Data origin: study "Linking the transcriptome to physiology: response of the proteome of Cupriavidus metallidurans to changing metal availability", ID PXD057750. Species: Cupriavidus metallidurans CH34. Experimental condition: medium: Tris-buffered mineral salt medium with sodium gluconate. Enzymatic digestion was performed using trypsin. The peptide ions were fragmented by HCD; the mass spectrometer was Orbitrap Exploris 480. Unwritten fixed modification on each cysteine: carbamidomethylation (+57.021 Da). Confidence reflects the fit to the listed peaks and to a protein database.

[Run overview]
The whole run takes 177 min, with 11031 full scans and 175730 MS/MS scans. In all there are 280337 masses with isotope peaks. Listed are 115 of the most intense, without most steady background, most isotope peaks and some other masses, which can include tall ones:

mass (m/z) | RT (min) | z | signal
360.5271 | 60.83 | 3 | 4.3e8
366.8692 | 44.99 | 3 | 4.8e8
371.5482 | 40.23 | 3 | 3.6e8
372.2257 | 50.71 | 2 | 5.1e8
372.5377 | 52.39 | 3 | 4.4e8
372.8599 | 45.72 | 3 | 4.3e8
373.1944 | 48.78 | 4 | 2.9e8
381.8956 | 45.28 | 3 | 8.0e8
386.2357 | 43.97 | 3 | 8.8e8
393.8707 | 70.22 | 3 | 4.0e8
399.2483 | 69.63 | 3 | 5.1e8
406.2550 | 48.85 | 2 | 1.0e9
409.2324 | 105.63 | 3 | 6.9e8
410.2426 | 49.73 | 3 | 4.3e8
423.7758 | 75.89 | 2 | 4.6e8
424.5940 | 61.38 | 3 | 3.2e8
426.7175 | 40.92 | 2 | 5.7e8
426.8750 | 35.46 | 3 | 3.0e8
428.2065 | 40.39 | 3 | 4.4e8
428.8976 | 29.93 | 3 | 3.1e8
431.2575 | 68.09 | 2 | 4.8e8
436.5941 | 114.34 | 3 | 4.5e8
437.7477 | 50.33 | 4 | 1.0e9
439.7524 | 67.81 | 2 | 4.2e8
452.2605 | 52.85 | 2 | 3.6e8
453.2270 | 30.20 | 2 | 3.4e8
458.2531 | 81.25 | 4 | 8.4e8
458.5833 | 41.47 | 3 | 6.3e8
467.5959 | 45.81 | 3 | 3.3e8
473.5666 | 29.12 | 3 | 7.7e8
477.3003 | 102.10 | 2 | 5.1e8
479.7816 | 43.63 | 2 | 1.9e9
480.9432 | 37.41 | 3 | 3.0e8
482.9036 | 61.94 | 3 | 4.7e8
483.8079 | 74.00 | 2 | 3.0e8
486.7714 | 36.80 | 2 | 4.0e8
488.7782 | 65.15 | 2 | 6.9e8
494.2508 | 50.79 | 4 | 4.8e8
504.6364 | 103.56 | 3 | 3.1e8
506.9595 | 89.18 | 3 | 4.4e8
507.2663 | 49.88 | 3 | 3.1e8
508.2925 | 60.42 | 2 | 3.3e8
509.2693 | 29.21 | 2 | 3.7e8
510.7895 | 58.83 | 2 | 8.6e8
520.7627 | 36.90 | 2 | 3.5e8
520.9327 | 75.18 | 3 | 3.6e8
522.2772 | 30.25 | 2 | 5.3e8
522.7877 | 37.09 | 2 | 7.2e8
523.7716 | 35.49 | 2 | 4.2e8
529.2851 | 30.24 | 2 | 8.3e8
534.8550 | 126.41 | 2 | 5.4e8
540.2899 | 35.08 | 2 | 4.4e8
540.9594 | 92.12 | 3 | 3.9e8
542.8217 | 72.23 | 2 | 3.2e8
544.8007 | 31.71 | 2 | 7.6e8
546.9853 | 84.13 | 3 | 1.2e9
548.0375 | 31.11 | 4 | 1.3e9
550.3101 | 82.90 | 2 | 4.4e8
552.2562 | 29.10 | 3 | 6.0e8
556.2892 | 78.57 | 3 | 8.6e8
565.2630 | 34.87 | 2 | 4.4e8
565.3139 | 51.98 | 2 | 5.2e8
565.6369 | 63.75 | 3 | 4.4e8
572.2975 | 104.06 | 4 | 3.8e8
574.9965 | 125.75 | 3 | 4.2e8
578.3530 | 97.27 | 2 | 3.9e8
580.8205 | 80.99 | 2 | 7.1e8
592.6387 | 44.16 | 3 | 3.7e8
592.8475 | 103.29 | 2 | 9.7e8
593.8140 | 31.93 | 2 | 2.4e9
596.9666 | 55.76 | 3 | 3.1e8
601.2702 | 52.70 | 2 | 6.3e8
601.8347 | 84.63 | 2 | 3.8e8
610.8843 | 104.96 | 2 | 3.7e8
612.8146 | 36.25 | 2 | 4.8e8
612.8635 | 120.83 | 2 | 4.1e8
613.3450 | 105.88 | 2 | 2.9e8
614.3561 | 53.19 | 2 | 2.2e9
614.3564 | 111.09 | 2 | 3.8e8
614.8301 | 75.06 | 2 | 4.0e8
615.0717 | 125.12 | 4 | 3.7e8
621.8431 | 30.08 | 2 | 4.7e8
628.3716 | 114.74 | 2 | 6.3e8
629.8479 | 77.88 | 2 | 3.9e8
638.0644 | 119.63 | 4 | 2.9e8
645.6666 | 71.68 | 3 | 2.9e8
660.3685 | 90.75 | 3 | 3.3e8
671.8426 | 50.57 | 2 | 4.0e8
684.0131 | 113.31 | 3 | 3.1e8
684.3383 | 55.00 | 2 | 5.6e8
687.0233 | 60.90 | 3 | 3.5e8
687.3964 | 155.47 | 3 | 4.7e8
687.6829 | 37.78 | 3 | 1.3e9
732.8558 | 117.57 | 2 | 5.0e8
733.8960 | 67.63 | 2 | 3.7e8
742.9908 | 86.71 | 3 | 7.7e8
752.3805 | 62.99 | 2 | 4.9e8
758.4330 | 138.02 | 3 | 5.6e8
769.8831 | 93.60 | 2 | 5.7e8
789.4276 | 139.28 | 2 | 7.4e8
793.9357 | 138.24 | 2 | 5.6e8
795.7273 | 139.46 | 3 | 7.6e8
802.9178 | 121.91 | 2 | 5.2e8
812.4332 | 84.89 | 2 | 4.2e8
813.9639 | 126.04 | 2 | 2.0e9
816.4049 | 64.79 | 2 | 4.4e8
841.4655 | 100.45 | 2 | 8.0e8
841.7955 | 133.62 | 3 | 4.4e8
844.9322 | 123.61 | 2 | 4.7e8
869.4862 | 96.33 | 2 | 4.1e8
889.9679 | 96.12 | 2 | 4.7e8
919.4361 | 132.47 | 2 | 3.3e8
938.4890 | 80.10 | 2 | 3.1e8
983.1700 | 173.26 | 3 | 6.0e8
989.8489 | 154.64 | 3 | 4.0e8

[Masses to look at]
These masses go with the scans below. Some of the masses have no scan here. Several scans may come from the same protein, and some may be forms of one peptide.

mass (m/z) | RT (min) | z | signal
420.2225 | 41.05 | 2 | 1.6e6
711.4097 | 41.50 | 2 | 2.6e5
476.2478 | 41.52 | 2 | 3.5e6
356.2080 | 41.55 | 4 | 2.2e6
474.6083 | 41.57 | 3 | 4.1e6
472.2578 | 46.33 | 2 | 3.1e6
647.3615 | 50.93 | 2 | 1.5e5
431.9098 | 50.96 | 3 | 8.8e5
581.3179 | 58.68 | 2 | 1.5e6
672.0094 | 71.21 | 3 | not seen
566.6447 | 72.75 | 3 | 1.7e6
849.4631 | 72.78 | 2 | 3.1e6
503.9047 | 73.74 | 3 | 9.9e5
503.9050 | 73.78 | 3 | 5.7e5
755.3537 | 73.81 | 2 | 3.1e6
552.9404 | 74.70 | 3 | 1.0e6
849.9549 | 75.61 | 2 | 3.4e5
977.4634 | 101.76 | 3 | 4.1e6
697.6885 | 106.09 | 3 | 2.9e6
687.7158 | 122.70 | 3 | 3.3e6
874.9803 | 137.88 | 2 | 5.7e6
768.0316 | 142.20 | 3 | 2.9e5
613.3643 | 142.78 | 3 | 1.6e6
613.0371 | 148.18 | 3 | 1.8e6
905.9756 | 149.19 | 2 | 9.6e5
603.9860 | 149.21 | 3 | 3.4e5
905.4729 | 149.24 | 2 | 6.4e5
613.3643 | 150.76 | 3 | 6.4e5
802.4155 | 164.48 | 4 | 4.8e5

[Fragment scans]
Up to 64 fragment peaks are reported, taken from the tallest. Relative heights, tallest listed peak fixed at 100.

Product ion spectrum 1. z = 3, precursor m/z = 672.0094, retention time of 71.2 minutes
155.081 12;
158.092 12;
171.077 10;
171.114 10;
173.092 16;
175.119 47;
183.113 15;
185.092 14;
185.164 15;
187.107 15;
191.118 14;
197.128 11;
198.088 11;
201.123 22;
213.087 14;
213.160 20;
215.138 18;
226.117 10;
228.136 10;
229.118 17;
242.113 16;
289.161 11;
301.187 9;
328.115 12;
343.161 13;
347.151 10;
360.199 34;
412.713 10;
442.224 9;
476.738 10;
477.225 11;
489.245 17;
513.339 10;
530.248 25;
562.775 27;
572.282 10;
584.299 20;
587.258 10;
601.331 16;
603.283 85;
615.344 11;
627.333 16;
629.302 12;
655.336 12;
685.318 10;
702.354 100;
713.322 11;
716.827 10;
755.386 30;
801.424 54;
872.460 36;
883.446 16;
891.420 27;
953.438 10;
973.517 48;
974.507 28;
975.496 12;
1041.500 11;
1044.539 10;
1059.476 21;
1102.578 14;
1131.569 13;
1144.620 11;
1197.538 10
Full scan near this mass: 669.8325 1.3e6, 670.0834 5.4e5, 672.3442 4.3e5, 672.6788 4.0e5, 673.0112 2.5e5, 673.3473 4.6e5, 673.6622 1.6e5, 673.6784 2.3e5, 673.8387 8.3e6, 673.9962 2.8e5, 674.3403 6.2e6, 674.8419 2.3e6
Annotation: 155.08 int. AT-H2O, 158.09 y1-NH3, 171.11 int. AV, 173.09 int. AT, 175.12 y1, 191.12 a2, 197.13 int. TL-H2O, 215.14 int. TL, 289.16 y3, 343.16 y7-NH3++, 360.20 y4, 442.22 b8++, 476.74 b9-H2O++, 477.23 b9-NH3++, 489.25 y5, 562.78 b11-H2O++, 603.28 y6, 627.33 b6, 685.32 y7-NH3, 702.35 y7, 755.39 b7, 801.42 y8, 872.46 y9, 883.45 b8, 953.44 b9-NH3, 973.52 y10, 1041.50 b10, 1044.54 y11, 1131.57 y12
Likeliest peptide: AFGHTLQQSATAVVNEAGGR 99%
Protein: ABC-type transporter, periplasmic component possible urea/short-chain amide ABC transporter up with Au (Rmet_1640, Q1LMV3)

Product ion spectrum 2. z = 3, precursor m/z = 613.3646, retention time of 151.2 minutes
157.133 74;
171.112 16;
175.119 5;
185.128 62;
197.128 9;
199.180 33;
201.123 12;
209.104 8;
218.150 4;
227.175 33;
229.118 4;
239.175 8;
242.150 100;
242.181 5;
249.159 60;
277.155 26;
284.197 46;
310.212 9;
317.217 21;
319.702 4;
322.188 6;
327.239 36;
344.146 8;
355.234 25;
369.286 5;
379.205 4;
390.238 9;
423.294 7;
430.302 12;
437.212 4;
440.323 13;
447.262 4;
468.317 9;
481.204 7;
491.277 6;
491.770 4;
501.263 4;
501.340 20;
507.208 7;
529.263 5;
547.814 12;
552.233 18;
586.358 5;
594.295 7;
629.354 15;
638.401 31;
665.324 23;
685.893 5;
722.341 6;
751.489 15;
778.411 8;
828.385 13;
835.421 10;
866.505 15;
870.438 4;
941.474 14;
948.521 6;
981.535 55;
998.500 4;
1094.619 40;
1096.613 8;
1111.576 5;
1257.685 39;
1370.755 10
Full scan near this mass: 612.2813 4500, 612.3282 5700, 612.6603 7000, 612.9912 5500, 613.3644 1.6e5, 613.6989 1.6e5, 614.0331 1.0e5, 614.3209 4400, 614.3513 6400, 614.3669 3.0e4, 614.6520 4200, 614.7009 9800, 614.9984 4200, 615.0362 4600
Annotation: 157.13 a2, 171.11 int. GL, 185.13 b2, 199.18 int. LL-CO, 201.12 int. IN[+0.9840]-CO, 209.10 int. HA, 227.18 int. LL, 229.12 int. IN[+0.9840], 242.15 b3, 249.16 int. LY-CO, 277.16 int. LY, 284.20 int. GLL, 317.22 y3, 319.70 y6++, 322.19 int. IHA, 327.24 a4, 344.15 int. IN[+0.9840]D, 355.23 b4, 390.24 int. LLY, 430.30 y4, 437.21 int. DIHA, 440.32 a5, 468.32 b5, 481.20 int. N[+0.9840]DIH, 491.28 y9++, 501.34 y5, 507.21 int. YIN[+0.9840]D, 547.81 y10++, 638.40 y6, 685.89 y12++, 751.49 y7, 866.51 y8, 981.54 y9, 1094.62 y10, 1257.69 y11, 1370.76 y12
Likeliest peptide: LAGLLLYIN[+0.9840]DIHAIGLK 99%
Protein: ABC-type transporter, periplasmic component possible urea/short-chain amide ABC transporter up with Au (Rmet_1640, Q1LMV3)

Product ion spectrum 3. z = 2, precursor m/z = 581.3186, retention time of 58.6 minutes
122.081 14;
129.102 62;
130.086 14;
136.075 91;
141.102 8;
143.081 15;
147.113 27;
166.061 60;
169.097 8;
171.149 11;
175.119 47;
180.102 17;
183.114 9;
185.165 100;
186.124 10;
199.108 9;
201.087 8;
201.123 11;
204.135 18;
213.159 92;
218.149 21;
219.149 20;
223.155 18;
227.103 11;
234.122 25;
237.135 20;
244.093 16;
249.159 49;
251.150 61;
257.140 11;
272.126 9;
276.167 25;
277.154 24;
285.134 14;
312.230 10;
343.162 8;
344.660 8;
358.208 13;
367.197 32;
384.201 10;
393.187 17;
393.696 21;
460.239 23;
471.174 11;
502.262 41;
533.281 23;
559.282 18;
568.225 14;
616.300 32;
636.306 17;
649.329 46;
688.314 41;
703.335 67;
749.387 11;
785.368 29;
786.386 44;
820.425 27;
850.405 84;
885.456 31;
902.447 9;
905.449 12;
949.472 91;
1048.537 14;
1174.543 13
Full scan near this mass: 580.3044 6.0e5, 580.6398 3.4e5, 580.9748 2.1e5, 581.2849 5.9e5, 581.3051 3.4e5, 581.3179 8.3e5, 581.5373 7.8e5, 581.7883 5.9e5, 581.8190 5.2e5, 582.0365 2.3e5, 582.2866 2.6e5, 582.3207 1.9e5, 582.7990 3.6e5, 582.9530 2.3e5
Annotation: 175.12 y1, 185.17 a2, 213.16 b2, 312.23 b3, 343.16 y7-H2O++, 559.28 y5, 616.30 y6, 703.34 y7, 850.41 y8, 949.47 y9, 1048.54 y10
Likeliest peptide: IVVFSGPGTER 99%
Protein: ABC-type transporter, periplasmic component possible urea/short-chain amide ABC transporter up with Au (Rmet_1640, Q1LMV3)

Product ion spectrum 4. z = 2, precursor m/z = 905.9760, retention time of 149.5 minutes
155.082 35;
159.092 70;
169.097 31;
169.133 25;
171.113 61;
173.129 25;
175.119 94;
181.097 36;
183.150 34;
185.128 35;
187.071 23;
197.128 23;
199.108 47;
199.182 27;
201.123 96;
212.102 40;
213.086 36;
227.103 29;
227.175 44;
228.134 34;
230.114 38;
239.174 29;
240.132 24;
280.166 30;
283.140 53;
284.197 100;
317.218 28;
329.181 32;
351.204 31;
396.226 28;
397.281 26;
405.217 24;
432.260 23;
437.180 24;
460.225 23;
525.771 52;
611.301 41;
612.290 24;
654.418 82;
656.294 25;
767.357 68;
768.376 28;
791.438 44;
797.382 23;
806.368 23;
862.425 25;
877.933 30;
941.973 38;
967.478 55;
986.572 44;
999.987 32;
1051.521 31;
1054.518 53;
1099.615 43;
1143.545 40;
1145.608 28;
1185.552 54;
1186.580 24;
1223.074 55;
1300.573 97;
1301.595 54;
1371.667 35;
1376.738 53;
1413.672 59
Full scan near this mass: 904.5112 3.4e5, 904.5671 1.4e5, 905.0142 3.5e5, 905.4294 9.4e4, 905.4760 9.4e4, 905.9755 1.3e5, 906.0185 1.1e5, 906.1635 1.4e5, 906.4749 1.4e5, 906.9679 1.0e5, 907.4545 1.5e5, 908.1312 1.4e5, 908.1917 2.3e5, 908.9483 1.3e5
Annotation: 171.11 b2, 175.12 y1, 284.20 b3, 397.28 b4, 432.26 y4, 797.38 y7, 967.48 y9, 1054.52 y10, 1185.55 y11, 1300.57 y12, 1413.67 y13
Likeliest peptide: IGLLLDMSGLYSDVTGR isolated at M+1 99%
Protein: ABC-type transporter, periplasmic component possible urea/short-chain amide ABC transporter up with Au (Rmet_1640, Q1LMV3)

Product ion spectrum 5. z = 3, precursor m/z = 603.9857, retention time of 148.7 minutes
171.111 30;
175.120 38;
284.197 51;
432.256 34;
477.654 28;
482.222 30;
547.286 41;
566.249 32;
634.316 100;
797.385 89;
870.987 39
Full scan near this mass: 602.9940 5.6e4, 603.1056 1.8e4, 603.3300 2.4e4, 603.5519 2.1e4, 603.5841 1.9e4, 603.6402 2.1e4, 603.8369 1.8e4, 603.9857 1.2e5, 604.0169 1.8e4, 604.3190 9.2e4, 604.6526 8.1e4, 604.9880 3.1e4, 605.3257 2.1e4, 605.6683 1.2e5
Annotation: 171.11 b2, 175.12 y1, 284.20 b3, 432.26 y4, 547.29 y5, 634.32 y6, 797.39 y7
Likeliest peptide: IGLLLDMSGLYSDVTGR 90%
Protein: ABC-type transporter, periplasmic component possible urea/short-chain amide ABC transporter up with Au (Rmet_1640, Q1LMV3)

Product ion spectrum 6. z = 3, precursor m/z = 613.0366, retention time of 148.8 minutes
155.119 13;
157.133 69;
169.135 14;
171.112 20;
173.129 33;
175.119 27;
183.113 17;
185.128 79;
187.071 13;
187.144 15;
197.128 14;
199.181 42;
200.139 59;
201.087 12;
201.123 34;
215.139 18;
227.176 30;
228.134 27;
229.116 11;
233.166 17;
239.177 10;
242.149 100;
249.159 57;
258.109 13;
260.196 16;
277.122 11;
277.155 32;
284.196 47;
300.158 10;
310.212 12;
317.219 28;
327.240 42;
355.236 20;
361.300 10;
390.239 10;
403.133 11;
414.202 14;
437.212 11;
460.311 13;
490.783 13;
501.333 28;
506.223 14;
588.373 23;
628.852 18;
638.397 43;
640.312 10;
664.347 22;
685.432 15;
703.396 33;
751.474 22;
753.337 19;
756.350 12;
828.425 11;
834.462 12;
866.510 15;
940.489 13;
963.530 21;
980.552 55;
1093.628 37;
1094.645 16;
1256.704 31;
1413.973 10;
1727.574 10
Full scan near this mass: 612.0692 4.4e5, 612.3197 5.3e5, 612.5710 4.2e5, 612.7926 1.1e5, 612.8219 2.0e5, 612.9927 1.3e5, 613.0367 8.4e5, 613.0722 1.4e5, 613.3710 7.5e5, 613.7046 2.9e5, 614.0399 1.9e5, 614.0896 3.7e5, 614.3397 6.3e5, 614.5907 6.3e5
Relative to scan 2, this peptide measures about 0.98 Da lighter. The peaks in common include that scan's b2, b3, b4, y3, y5, y6, y7 and y8. Moved by the same mass, divided by the ion's charge: scan 2's y9 to 980.55, y9++ to 490.78, y10 to 1093.63, y11 to 1256.70.
Annotation: 157.13 a2, 185.13 b2, 242.15 b3, 260.20 y2, 284.20 int. GLL, 317.22 y3, 327.24 a4, 355.24 b4, 390.24 int. LLY, 437.21 int. DIHA, 490.78 y9++, 501.33 y5, 506.22 int. YIND, 628.85 y11++, 638.40 y6, 751.47 y7, 866.51 y8, 963.53 y9-NH3, 980.55 y9, 1093.63 y10, 1256.70 y11
Likeliest peptide: LAGLLLYINDIHAIGLK 99%
Protein: ABC-type transporter, periplasmic component possible urea/short-chain amide ABC transporter up with Au (Rmet_1640, Q1LMV3)

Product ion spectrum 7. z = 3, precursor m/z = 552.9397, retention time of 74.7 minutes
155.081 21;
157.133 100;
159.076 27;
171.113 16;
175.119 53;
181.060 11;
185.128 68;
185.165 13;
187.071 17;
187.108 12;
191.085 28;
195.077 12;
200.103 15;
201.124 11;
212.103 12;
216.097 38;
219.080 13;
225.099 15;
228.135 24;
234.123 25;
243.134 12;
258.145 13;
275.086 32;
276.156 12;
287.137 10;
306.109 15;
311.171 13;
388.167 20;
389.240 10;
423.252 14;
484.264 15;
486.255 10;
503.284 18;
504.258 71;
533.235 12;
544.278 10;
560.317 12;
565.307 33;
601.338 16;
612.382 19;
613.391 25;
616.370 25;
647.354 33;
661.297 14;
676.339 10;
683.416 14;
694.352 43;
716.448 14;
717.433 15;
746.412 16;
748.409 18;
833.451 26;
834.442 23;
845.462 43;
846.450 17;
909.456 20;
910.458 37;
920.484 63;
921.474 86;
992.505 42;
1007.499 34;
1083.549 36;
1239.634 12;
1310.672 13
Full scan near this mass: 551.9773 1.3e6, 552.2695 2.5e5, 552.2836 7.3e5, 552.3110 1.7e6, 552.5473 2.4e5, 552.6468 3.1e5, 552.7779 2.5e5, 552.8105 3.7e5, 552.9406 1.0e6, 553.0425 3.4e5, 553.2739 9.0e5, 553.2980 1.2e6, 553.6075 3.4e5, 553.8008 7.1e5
Annotation: 191.09 a2, 219.08 b2, 423.25 y3, 560.32 y4, 647.35 y5, 746.41 y6, 833.45 y7, 920.48 y8, 1083.55 y9, 1239.63 y11, 1310.67 y12
Likeliest peptide: MSQAGVYSSVSHYLK 99%
Protein: ABC-type transporter, periplasmic component possible urea/short-chain amide ABC transporter up with Au (Rmet_1640, Q1LMV3)

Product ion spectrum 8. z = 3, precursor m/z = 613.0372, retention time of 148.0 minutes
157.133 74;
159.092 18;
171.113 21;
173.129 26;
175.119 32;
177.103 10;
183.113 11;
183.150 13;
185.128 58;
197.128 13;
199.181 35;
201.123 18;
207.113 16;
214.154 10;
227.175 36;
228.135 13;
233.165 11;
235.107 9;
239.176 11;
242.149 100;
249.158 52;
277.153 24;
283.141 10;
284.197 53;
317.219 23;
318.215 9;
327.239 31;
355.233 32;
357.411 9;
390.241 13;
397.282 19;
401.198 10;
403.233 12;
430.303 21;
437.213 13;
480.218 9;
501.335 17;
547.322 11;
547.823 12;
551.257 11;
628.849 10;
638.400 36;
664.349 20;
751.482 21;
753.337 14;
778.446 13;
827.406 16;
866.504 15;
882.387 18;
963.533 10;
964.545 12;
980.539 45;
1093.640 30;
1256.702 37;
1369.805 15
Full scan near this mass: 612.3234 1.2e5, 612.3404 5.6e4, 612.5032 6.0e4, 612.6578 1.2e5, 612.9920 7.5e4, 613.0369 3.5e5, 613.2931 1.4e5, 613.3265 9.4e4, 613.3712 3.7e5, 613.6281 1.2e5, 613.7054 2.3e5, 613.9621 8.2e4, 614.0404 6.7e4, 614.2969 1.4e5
Same precursor as scan 6. Shared peaks include scan 6's y5, y6, y7, y8, y9, y10, y11 and y11++.
Annotation: 157.13 a2, 171.11 int. GL, 185.13 b2, 199.18 int. LL-CO, 214.15 a3, 227.18 int. LL, 228.14 int. IN, 242.15 b3, 249.16 int. LY-CO, 277.15 int. LY, 284.20 int. GLL, 317.22 y3, 327.24 a4, 355.23 b4, 390.24 int. LLY, 397.28 int. GLLL, 430.30 y4, 437.21 int. DIHA, 480.22 int. NDIH, 501.34 y5, 547.32 y10++, 547.82 y10++ isotope, 628.85 y11++, 638.40 y6, 751.48 y7, 866.50 y8, 963.53 y9-NH3, 980.54 y9, 1093.64 y10, 1256.70 y11, 1369.81 y12
Likeliest peptide: LAGLLLYINDIHAIGLK 99%
Protein: ABC-type transporter, periplasmic component possible urea/short-chain amide ABC transporter up with Au (Rmet_1640, Q1LMV3)

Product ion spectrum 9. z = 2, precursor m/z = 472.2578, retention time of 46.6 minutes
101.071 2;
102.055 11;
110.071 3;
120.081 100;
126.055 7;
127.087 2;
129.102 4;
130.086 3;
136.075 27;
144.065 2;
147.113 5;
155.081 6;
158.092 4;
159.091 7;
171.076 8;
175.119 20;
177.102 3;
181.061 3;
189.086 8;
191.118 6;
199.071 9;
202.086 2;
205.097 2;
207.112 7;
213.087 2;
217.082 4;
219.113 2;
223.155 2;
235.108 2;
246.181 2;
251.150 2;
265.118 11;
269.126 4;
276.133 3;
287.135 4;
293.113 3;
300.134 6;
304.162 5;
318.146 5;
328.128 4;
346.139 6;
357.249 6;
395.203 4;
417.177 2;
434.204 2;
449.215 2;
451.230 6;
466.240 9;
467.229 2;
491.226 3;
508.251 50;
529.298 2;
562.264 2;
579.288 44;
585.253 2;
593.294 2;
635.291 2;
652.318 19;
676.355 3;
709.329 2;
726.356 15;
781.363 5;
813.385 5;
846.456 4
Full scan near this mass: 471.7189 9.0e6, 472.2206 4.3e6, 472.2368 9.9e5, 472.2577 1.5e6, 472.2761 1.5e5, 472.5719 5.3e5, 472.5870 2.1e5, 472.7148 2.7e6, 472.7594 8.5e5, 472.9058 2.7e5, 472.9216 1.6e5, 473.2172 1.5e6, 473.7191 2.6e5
Annotation: 127.09 a2, 129.10 y1-H2O, 130.09 y1-NH3, 147.11 y1, 155.08 b2, 246.18 y2, 585.25 b6, 676.36 y6, 846.46 y8
Likeliest peptide: PGISDDIVK 85%
Protein: ABC-type transporter, periplasmic component possible urea/short-chain amide ABC transporter up with Au (Rmet_1640, Q1LMV3)

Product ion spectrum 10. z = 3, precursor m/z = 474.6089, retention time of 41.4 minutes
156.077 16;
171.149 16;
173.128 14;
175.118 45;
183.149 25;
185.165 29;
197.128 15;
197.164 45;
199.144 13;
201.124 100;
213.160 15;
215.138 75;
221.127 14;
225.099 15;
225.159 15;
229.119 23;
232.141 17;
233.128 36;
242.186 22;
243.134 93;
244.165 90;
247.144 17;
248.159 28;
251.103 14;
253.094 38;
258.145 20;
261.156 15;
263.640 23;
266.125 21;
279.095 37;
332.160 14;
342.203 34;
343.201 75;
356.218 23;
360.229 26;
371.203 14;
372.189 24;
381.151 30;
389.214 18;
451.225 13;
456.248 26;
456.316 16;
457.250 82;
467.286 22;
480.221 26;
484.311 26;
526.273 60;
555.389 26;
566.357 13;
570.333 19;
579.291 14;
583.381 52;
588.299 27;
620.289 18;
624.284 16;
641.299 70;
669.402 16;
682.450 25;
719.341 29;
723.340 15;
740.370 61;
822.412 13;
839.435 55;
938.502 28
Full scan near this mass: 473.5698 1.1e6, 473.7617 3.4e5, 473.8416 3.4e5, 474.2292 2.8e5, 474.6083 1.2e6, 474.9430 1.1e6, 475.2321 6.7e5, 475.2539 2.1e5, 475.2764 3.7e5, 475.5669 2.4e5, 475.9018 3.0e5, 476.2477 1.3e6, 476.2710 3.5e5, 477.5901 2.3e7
Annotation: 225.16 b2-NH3, 242.19 b2, 261.16 y2, 263.64 y4++, 342.20 int. ELV, 356.22 int. IEL, 371.20 y3-H2O, 372.19 y3-NH3, 381.15 int. DHQ, 389.21 y3, 456.32 a4, 467.29 b4-NH3, 480.22 int. VDHQ, 484.31 b4, 526.27 y4, 555.39 a5, 566.36 b5-NH3, 583.38 b5, 641.30 y5, 682.45 b6, 723.34 y6-NH3, 740.37 y6, 822.41 y7-NH3, 839.44 y7, 938.50 y8
Likeliest peptide: KIELVVVDHQNK 99%
Protein: ABC-type transporter, periplasmic component possible urea/short-chain amide ABC transporter up with Au (Rmet_1640, Q1LMV3)
Likely co-fragmented peptide: YDVLPANR (2+), giving 175.12 y1, 279.10 b2, 457.25 y4, 570.33 y5, 588.30 b5, 669.40 y6

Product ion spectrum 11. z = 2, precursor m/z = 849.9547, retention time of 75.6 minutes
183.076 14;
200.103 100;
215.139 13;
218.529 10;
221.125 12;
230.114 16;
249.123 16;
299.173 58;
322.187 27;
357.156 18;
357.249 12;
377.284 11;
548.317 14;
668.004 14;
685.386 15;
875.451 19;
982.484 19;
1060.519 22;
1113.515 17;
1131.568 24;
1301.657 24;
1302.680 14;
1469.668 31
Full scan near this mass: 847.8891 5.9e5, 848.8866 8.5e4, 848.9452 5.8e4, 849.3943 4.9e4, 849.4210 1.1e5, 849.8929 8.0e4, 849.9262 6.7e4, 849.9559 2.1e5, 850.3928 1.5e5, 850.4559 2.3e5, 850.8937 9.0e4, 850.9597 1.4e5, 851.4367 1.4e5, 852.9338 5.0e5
Annotation: 183.08 b2-NH3, 200.10 b2, 299.17 b3, 875.45 y9, 1060.52 y11, 1131.57 y12, 1301.66 y14
Likeliest peptide: AQVVGLANAGGDTVN[+0.9840]AIK 75%
Protein: ABC-type transporter, periplasmic component possible urea/short-chain amide ABC transporter up with Au (Rmet_1640, Q1LMV3), if the peptide is right

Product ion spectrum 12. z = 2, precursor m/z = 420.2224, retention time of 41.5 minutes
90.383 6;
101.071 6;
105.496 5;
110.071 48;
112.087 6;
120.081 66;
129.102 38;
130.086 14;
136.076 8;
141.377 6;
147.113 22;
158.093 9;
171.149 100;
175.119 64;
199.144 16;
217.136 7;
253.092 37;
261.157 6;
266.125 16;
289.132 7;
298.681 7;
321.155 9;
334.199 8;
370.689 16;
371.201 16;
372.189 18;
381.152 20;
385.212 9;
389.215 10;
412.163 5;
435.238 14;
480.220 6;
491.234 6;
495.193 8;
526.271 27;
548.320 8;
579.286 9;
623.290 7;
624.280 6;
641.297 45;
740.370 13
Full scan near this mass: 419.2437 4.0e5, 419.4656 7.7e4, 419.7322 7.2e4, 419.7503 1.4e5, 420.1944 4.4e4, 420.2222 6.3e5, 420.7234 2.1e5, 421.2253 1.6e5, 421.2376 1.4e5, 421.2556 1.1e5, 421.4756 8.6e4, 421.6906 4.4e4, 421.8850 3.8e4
Compared with scan 10, this peptide measures about 582.37 Da lighter. Shared peaks include that scan's y2, y3, y4, y5 and y6.
Annotation: 101.07 Q immonium, 110.07 H immonium, 129.10 y1-H2O, 130.09 y1-NH3, 147.11 y1, 171.15 a2, 199.14 b2, 253.09 int. DH, 261.16 y2, 266.13 int. HQ, 321.16 y5++, 370.69 y6++, 371.20 y3-H2O, 372.19 y3-NH3, 381.15 int. DHQ, 389.22 y3, 480.22 int. VDHQ, 495.19 int. DHQN, 526.27 y4, 579.29 b5, 623.29 y5-H2O, 624.28 y5-NH3, 641.30 y5, 740.37 y6
Likeliest peptide: VVDHQNK 99%
Protein: ABC-type transporter, periplasmic component possible urea/short-chain amide ABC transporter up with Au (Rmet_1640, Q1LMV3)

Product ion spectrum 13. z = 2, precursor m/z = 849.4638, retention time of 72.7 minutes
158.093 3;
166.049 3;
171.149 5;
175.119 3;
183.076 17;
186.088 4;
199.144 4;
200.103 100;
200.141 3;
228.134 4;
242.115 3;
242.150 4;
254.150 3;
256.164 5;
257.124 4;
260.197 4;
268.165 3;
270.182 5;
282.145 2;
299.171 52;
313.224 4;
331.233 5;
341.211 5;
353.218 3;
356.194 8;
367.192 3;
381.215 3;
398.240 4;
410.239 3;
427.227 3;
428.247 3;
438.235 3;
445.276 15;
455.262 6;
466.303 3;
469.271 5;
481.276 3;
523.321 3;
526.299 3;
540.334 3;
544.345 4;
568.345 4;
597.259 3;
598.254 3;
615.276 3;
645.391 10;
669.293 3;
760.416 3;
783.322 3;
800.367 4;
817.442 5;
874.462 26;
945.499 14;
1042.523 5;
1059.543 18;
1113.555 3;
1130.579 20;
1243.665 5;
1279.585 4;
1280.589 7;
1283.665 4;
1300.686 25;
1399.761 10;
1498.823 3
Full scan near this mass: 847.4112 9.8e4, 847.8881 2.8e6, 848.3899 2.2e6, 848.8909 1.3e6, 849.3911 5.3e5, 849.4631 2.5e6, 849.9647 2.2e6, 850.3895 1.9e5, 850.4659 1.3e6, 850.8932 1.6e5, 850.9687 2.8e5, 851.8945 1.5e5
Annotation: 158.09 int. AN-CO, 171.15 int. VV-CO, 183.08 b2-NH3, 186.09 int. AN, 199.14 int. VV, 200.10 b2, 200.14 int. QV-CO, 228.13 int. QV, 242.15 int. GLA, 256.16 int. VVG, 257.12 int. ANA, 260.20 y2, 270.18 int. VGL, 282.15 b3-NH3, 299.17 b3, 313.22 y3-H2O, 331.23 y3, 356.19 int. GLAN, 381.22 b4-NH3, 398.24 b4, 428.25 y4-NH3, 438.24 b5-NH3, 445.28 y4, 455.26 b5, 544.35 y5, 568.35 b6, 645.39 y6, 760.42 y7, 817.44 y8, 874.46 y9, 945.50 y10, 1042.52 y11-NH3, 1059.54 y11, 1113.56 y12-NH3, 1130.58 y12, 1243.67 y13, 1283.67 y14-NH3, 1300.69 y14, 1399.76 y15, 1498.82 y16
Likeliest peptide: AQVVGLANAGGDTVNAIK 99%
Protein: ABC-type transporter, periplasmic component possible urea/short-chain amide ABC transporter up with Au (Rmet_1640, Q1LMV3)

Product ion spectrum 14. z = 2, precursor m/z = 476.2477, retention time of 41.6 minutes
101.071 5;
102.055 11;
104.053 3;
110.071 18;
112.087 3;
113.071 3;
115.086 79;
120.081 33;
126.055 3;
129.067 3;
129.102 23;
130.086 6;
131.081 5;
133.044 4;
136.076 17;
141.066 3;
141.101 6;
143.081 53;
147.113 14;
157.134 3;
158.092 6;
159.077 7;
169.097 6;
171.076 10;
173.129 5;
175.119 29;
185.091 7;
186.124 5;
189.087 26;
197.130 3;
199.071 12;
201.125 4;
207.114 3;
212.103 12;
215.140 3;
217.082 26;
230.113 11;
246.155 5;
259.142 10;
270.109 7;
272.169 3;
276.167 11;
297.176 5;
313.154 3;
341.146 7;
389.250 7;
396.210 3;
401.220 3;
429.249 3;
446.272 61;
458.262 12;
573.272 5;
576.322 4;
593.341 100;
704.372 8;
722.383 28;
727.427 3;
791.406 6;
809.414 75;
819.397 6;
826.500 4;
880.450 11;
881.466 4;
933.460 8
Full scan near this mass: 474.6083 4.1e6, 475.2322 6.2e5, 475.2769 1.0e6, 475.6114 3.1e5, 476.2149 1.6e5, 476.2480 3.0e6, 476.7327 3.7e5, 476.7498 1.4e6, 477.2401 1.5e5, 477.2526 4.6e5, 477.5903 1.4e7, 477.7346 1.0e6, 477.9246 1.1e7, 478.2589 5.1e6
Annotation: 102.06 E immonium, 112.09 R-NH3 immonium, 115.09 a2, 120.08 F immonium, 131.08 int. AS-CO, 141.07 int. AS-H2O, 143.08 b2, 158.09 y1-NH3, 159.08 int. AS, 175.12 y1, 189.09 int. SE-CO, 197.13 int. LT-H2O, 199.07 int. SE-H2O, 212.10 b3-H2O, 215.14 int. LT, 217.08 int. SE, 230.11 b3, 259.14 y2-NH3, 276.17 y2, 297.18 y5++, 341.15 b4-H2O, 389.25 y3, 396.21 y7-H2O++, 429.25 y4-NH3, 446.27 y4, 593.34 y5, 704.37 y6-H2O, 722.38 y6, 791.41 y7-H2O, 809.41 y7, 880.45 y8
Likeliest peptide: AASEFGLTR 99%
Protein: ABC-type transporter, periplasmic component possible urea/short-chain amide ABC transporter up with Au (Rmet_1640, Q1LMV3)

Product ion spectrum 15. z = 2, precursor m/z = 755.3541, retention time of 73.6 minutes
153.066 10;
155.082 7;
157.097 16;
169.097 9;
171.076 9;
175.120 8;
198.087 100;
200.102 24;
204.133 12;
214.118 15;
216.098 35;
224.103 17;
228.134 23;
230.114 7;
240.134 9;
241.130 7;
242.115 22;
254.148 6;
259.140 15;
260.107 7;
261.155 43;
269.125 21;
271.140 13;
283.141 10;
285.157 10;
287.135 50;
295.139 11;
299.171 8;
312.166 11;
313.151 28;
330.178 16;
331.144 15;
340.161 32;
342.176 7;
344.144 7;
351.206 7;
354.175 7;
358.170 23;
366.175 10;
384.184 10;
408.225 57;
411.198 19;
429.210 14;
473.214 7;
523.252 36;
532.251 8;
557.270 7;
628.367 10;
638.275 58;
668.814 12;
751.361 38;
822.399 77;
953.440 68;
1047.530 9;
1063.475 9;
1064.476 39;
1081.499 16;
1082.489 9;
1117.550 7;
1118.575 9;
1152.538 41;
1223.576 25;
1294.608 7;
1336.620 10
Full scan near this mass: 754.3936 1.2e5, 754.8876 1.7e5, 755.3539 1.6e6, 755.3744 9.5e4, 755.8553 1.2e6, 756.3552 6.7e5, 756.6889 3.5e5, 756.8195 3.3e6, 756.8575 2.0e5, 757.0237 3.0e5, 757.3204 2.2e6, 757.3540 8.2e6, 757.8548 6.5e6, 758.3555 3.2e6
Annotation: 198.09 b3-H2O, 200.10 int. AQ, 204.13 y2, 214.12 int. AAA, 216.10 b3, 230.11 int. SAA, 259.14 a4, 260.11 int. QM, 261.16 y3, 269.13 b4-H2O, 271.14 int. AAQ, 285.16 int. AAAA, 287.14 b4, 330.18 a5, 331.14 int. AQM, 340.16 b5-H2O, 342.18 int. AAAQ, 344.14 int. IDD, 358.17 b5, 408.23 y4, 411.20 b6-H2O, 429.21 b6, 523.25 y5, 532.25 y10-H2O++, 557.27 b7, 638.28 y6, 751.36 y7, 822.40 y8, 953.44 y9, 1064.48 y10-NH3, 1081.50 y10, 1152.54 y11, 1223.58 y12, 1294.61 y13
Likeliest peptide: GSAAAAQMAIDDFGGK 99%
Protein: ABC-type transporter, periplasmic component possible urea/short-chain amide ABC transporter up with Au (Rmet_1640, Q1LMV3)

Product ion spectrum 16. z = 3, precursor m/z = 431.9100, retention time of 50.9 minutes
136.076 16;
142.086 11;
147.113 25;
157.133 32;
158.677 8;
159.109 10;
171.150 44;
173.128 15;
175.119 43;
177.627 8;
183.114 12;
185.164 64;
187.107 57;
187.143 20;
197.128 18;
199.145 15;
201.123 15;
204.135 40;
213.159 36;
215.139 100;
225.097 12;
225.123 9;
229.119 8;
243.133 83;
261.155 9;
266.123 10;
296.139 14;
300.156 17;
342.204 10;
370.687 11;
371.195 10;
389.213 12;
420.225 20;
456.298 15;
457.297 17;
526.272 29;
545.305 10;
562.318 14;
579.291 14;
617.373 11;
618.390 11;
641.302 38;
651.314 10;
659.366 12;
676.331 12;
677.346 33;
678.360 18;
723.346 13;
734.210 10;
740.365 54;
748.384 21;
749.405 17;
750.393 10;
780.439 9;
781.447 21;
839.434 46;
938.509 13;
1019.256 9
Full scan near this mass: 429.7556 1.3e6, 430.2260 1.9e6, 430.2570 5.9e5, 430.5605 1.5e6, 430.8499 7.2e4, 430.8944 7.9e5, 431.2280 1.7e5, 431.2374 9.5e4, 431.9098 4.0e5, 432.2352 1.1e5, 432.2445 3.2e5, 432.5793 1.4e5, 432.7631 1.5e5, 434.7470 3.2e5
Against scan 10, the neutral mass is about 128.10 Da lighter. Recurring here: that scan's y2, y3, y4, y5, y6, y7 and y8.
Annotation: 147.11 y1, 215.14 a2, 225.12 b2-H2O, 243.13 b2, 261.16 y2, 342.20 int. ELV, 370.69 y6++, 389.21 y3, 420.23 y7++, 526.27 y4, 641.30 y5, 723.35 y6-NH3, 740.37 y6, 839.43 y7, 938.51 y8
Likeliest peptide: IELVVVDHQNK 99%
Protein: ABC-type transporter, periplasmic component possible urea/short-chain amide ABC transporter up with Au (Rmet_1640, Q1LMV3)

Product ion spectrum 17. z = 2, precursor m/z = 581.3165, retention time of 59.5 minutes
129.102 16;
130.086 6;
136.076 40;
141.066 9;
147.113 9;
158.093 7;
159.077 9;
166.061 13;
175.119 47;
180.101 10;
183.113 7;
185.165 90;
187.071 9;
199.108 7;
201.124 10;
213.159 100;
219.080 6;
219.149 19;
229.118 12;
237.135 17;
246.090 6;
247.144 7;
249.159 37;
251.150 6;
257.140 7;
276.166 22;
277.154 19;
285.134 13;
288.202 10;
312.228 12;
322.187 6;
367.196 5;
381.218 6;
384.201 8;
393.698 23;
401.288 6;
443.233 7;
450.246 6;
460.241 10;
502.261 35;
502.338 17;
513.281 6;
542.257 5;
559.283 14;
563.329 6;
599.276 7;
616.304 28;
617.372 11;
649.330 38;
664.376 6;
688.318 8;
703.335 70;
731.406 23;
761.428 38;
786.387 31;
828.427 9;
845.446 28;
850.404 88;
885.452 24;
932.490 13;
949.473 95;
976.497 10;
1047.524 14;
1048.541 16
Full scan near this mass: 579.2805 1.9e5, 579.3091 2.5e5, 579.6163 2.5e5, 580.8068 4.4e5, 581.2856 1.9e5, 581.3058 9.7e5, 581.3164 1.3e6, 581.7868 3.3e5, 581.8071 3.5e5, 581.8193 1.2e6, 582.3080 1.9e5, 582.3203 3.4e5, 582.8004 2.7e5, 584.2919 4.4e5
Same precursor as scan 3. Shared peaks include scan 3's b3, y1, y5, y6, y7, y8, y9 and y10.
Annotation: 141.07 int. GT-H2O, 158.09 y1-NH3, 159.08 int. GT, 175.12 y1, 185.17 a2, 213.16 b2, 219.15 int. VF-CO, 247.14 int. VF, 312.23 b3, 542.26 y5-NH3, 559.28 y5, 599.28 y6-NH3, 616.30 y6, 703.34 y7, 850.40 y8, 949.47 y9, 1048.54 y10
Likeliest peptide: IVVFSGPGTER 99%
Protein: ABC-type transporter, periplasmic component possible urea/short-chain amide ABC transporter up with Au (Rmet_1640, Q1LMV3)

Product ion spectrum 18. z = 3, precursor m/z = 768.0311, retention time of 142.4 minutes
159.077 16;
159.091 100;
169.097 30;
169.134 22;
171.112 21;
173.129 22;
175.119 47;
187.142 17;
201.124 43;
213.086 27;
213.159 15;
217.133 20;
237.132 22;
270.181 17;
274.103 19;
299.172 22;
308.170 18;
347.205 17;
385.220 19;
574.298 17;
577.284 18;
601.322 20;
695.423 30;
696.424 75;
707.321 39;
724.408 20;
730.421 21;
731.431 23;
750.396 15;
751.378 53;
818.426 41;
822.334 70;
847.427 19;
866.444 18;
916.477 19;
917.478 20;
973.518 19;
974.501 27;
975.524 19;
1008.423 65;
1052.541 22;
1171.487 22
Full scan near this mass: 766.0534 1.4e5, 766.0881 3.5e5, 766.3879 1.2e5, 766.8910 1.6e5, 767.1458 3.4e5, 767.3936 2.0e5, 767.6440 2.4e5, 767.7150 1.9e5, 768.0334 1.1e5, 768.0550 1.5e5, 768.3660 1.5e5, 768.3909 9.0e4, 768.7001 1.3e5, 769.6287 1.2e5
Annotation: 159.09 W immonium, 175.12 y1, 270.18 int. GLV, 299.17 int. QGL, 347.21 y3, 707.32 y6, 822.33 y7, 1008.42 y8, 1171.49 y9
Likeliest peptide: TAQGLVLTEAFYWDMNDATR 90%
Protein: ABC-type transporter, periplasmic component possible urea/short-chain amide ABC transporter up with Au (Rmet_1640, Q1LMV3)

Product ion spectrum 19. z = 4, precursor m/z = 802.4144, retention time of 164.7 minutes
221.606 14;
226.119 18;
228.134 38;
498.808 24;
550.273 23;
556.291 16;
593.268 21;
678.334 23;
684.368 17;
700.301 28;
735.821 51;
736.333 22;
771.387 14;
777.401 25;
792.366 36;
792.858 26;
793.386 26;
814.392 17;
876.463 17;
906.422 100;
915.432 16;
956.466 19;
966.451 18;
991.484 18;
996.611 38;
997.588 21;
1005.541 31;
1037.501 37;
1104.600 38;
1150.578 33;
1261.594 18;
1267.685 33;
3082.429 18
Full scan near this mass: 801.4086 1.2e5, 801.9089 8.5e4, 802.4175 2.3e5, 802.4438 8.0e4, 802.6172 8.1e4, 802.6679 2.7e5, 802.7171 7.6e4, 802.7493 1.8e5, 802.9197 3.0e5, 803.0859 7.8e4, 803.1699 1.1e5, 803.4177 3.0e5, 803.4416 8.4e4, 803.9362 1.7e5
Annotation: 498.81 y10++, 593.27 b9++, 700.30 b11++, 735.82 b12++, 792.37 b13++, 906.42 b15++, 991.48 b17++, 996.61 y10
Likeliest peptide: AREWFDQDHVDAILDVAASAPALAVLDVAK 60%
Protein: ABC-type transporter, periplasmic component possible urea/short-chain amide ABC transporter up with Au (Rmet_1640, Q1LMV3), if the peptide is right

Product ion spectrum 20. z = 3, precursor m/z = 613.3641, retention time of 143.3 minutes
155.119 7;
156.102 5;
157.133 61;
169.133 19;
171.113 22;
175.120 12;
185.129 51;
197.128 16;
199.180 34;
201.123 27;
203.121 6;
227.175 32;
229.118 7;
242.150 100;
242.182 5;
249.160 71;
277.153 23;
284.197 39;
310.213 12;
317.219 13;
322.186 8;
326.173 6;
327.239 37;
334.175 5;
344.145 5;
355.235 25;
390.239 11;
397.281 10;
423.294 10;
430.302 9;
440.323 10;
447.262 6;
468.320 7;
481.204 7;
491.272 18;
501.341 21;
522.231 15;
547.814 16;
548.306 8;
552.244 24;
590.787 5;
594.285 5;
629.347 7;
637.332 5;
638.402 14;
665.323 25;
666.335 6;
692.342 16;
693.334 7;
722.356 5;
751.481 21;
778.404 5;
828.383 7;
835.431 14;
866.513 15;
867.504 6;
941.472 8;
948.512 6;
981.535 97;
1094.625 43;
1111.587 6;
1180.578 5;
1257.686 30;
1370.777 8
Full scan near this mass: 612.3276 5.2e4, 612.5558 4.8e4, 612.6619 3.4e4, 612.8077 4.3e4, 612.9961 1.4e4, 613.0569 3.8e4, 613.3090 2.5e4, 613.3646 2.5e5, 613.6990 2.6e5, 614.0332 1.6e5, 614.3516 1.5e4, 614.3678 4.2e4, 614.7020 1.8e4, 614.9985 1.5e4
The same precursor as scan 2, but 8 min earlier. The peaks in common include scan 2's y7, y8, y9, y9++, y10, y10++, y11 and y12.
Annotation: 157.13 a2, 171.11 int. GL, 185.13 b2, 199.18 int. LL-CO, 201.12 int. IN[+0.9840]-CO, 227.18 int. LL, 229.12 int. IN[+0.9840], 242.15 b3, 249.16 int. LY-CO, 277.15 int. LY, 284.20 int. GLL, 317.22 y3, 322.19 int. IHA, 327.24 a4, 344.15 int. IN[+0.9840]D, 355.24 b4, 390.24 int. LLY, 397.28 int. GLLL, 430.30 y4, 440.32 a5, 468.32 b5, 481.20 int. N[+0.9840]DIH, 491.27 y9++, 501.34 y5, 547.81 y10++, 629.35 y11++, 638.40 y6, 751.48 y7, 866.51 y8, 981.54 y9, 1094.63 y10, 1257.69 y11, 1370.78 y12
Likeliest peptide: LAGLLLYIN[+0.9840]DIHAIGLK 99%
Protein: ABC-type transporter, periplasmic component possible urea/short-chain amide ABC transporter up with Au (Rmet_1640, Q1LMV3)

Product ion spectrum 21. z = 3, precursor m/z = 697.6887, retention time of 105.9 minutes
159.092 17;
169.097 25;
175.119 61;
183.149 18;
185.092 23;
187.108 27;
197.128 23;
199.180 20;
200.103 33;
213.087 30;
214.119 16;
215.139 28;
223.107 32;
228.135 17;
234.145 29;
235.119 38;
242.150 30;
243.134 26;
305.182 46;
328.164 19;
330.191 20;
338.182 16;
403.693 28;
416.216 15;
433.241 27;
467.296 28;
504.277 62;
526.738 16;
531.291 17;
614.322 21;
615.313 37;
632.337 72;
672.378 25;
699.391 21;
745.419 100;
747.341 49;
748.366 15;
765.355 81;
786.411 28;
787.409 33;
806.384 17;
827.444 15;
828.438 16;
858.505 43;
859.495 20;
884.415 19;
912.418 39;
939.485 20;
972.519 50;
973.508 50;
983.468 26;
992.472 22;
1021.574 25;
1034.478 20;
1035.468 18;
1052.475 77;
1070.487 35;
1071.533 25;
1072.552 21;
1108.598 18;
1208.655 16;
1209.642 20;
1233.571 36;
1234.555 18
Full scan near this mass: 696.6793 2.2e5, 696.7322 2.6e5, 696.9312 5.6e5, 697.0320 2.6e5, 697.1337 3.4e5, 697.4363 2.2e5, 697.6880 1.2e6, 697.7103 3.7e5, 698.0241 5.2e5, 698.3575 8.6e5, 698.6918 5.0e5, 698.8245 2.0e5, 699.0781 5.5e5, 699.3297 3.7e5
Annotation: 200.10 int. QA, 228.14 int. LN, 234.15 y2, 235.12 b2, 242.15 int. LQ, 305.18 y3, 328.16 int. QAQ, 330.19 b3-H2O, 416.22 y4-NH3, 433.24 y4, 504.28 y5, 526.74 b10-H2O++, 614.32 y6-H2O, 615.31 y6-NH3, 632.34 y6, 745.42 y7, 747.34 b7-H2O, 765.36 b7, 858.51 y8, 912.42 b8, 983.47 b9, 1021.57 y9, 1052.48 b10-H2O, 1070.49 b10, 1108.60 y10, 1233.57 b11
Likeliest peptide: HPLNTSDFASYLLQAQASK 99%
Protein: ABC-type transporter, periplasmic component possible urea/short-chain amide ABC transporter up with Au (Rmet_1640, Q1LMV3)

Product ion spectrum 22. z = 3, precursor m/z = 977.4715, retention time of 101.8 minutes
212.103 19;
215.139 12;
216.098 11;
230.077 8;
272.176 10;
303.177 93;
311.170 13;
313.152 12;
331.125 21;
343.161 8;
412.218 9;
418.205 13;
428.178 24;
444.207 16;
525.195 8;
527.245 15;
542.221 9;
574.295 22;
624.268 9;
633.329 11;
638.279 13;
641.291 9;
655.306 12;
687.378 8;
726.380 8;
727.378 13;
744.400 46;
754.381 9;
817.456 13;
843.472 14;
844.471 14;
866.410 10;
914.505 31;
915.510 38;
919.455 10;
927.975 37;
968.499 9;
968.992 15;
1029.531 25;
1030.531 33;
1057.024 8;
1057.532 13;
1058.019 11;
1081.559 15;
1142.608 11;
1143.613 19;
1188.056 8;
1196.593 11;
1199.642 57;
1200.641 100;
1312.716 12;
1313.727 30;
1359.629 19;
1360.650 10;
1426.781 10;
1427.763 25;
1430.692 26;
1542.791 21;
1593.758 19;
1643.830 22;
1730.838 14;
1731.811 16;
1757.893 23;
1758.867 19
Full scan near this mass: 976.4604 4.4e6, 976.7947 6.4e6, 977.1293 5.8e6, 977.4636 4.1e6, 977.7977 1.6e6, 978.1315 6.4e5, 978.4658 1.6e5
Annotation: 215.14 b2, 311.17 b3-H2O, 444.21 b4, 633.33 y6, 817.46 y8, 1057.02 y19++, 1057.53 y19++ isotope, 1081.56 y10, 1196.59 y11, 1359.63 y12, 1430.69 y13, 1593.76 y14, 1730.84 y15
Likeliest peptide: ITNDLCTPVSVHYAYDTYALANTTAR 90%
Protein: ABC-type transporter, periplasmic component possible urea/short-chain amide ABC transporter up with Au (Rmet_1640, Q1LMV3)
Likely co-fragmented peptide: VPNTDNLGLDAVGLGVDQR (2+), giving 303.18 y2, 412.22 b4, 418.21 y3, 527.25 b5, 574.30 y5, 641.29 b6, 687.38 y6, 744.40 y7, 843.47 y8, 914.51 y9, 1029.53 y10, 1199.64 y12, 1312.72 y13

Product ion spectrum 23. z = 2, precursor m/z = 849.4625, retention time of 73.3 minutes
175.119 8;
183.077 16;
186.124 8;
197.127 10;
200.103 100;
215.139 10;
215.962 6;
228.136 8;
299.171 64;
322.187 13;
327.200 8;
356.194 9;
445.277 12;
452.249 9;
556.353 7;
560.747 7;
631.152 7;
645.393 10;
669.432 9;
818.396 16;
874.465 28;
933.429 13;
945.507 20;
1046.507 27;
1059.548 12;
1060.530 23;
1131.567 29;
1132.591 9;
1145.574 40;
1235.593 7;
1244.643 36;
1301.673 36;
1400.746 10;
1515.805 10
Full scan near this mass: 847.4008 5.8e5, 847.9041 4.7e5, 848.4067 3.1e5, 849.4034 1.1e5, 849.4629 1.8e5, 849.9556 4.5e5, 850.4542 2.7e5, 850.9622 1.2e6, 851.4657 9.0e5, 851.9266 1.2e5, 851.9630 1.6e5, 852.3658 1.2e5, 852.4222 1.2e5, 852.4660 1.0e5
Same precursor as scan 13. The peaks in common include scan 13's b2, b3, y4, y6, y9, y10 and y11.
Annotation: 183.08 b2-NH3, 200.10 b2, 228.14 int. QV, 299.17 b3, 356.19 int. GLAN, 445.28 y4, 645.39 y6, 874.47 y9, 945.51 y10, 1059.55 y11
Likeliest peptide: AQVVGLANAGGDTVNAIK 90%
Protein: ABC-type transporter, periplasmic component possible urea/short-chain amide ABC transporter up with Au (Rmet_1640, Q1LMV3)

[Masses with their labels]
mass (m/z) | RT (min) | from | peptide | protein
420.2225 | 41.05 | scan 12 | VVDHQNK | ABC-type transporter, periplasmic component possible urea/short-chain amide ABC transporter up with Au (Q1LMV3)
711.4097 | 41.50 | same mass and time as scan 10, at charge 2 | KIELVVVDHQNK | ABC-type transporter, periplasmic component possible urea/short-chain amide ABC transporter up with Au (Q1LMV3)
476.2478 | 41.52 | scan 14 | AASEFGLTR | ABC-type transporter, periplasmic component possible urea/short-chain amide ABC transporter up with Au (Q1LMV3)
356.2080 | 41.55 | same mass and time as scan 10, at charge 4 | KIELVVVDHQNK | ABC-type transporter, periplasmic component possible urea/short-chain amide ABC transporter up with Au (Q1LMV3)
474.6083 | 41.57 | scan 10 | KIELVVVDHQNK | ABC-type transporter, periplasmic component possible urea/short-chain amide ABC transporter up with Au (Q1LMV3)
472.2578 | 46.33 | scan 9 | PGISDDIVK | ABC-type transporter, periplasmic component possible urea/short-chain amide ABC transporter up with Au (Q1LMV3)
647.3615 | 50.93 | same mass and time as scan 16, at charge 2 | IELVVVDHQNK | ABC-type transporter, periplasmic component possible urea/short-chain amide ABC transporter up with Au (Q1LMV3)
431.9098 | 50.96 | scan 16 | IELVVVDHQNK | ABC-type transporter, periplasmic component possible urea/short-chain amide ABC transporter up with Au (Q1LMV3)
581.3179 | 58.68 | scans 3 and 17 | IVVFSGPGTER | ABC-type transporter, periplasmic component possible urea/short-chain amide ABC transporter up with Au (Q1LMV3)
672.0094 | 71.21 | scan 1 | AFGHTLQQSATAVVNEAGGR | ABC-type transporter, periplasmic component possible urea/short-chain amide ABC transporter up with Au (Q1LMV3)
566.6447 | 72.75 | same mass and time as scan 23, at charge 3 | AQVVGLANAGGDTVNAIK | ABC-type transporter, periplasmic component possible urea/short-chain amide ABC transporter up with Au (Q1LMV3)
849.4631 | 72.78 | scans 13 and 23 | AQVVGLANAGGDTVNAIK | ABC-type transporter, periplasmic component possible urea/short-chain amide ABC transporter up with Au (Q1LMV3)
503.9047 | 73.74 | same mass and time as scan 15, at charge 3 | GSAAAAQMAIDDFGGK | ABC-type transporter, periplasmic component possible urea/short-chain amide ABC transporter up with Au (Q1LMV3)
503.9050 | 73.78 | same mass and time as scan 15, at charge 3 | GSAAAAQMAIDDFGGK | ABC-type transporter, periplasmic component possible urea/short-chain amide ABC transporter up with Au (Q1LMV3)
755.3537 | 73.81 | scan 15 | GSAAAAQMAIDDFGGK | ABC-type transporter, periplasmic component possible urea/short-chain amide ABC transporter up with Au (Q1LMV3)
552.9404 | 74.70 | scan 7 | MSQAGVYSSVSHYLK | ABC-type transporter, periplasmic component possible urea/short-chain amide ABC transporter up with Au (Q1LMV3)
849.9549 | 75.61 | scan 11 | AQVVGLANAGGDTVN[+0.9840]AIK (uncertain) | ABC-type transporter, periplasmic component possible urea/short-chain amide ABC transporter up with Au (Q1LMV3), if the peptide is right
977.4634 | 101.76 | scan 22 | ITNDLCTPVSVHYAYDTYALANTTAR | ABC-type transporter, periplasmic component possible urea/short-chain amide ABC transporter up with Au (Q1LMV3)
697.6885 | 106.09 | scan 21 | HPLNTSDFASYLLQAQASK | ABC-type transporter, periplasmic component possible urea/short-chain amide ABC transporter up with Au (Q1LMV3)
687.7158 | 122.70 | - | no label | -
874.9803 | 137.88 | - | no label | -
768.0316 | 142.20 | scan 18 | TAQGLVLTEAFYWDMNDATR | ABC-type transporter, periplasmic component possible urea/short-chain amide ABC transporter up with Au (Q1LMV3)
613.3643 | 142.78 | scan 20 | LAGLLLYIN[+0.9840]DIHAIGLK | ABC-type transporter, periplasmic component possible urea/short-chain amide ABC transporter up with Au (Q1LMV3)
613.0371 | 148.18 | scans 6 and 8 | LAGLLLYINDIHAIGLK | ABC-type transporter, periplasmic component possible urea/short-chain amide ABC transporter up with Au (Q1LMV3)
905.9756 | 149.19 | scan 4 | IGLLLDMSGLYSDVTGR isolated at M+1 | ABC-type transporter, periplasmic component possible urea/short-chain amide ABC transporter up with Au (Q1LMV3)
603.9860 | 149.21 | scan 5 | IGLLLDMSGLYSDVTGR | ABC-type transporter, periplasmic component possible urea/short-chain amide ABC transporter up with Au (Q1LMV3)
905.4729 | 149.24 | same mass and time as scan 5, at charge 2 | IGLLLDMSGLYSDVTGR | ABC-type transporter, periplasmic component possible urea/short-chain amide ABC transporter up with Au (Q1LMV3)
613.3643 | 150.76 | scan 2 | LAGLLLYIN[+0.9840]DIHAIGLK | ABC-type transporter, periplasmic component possible urea/short-chain amide ABC transporter up with Au (Q1LMV3)
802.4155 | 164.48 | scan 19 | AREWFDQDHVDAILDVAASAPALAVLDVAK (uncertain) | ABC-type transporter, periplasmic component possible urea/short-chain amide ABC transporter up with Au (Q1LMV3), if the peptide is right

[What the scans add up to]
- Scans 1, 2, 3, 4, 5, 6, 7, 8, 9, 10, 12, 13, 14, 15, 16, 17, 18, 20, 21, 22 and 23: 15 peptides of ABC-type transporter, periplasmic component possible urea/short-chain amide ABC transporter up with Au (Rmet_1640, Q1LMV3). These scans cover residues 31-72, 77-88, 130-166, 184-203, 210-255, 261-297 and 313-327 of its 412 residues. Scans 11 and 19 may belong here too.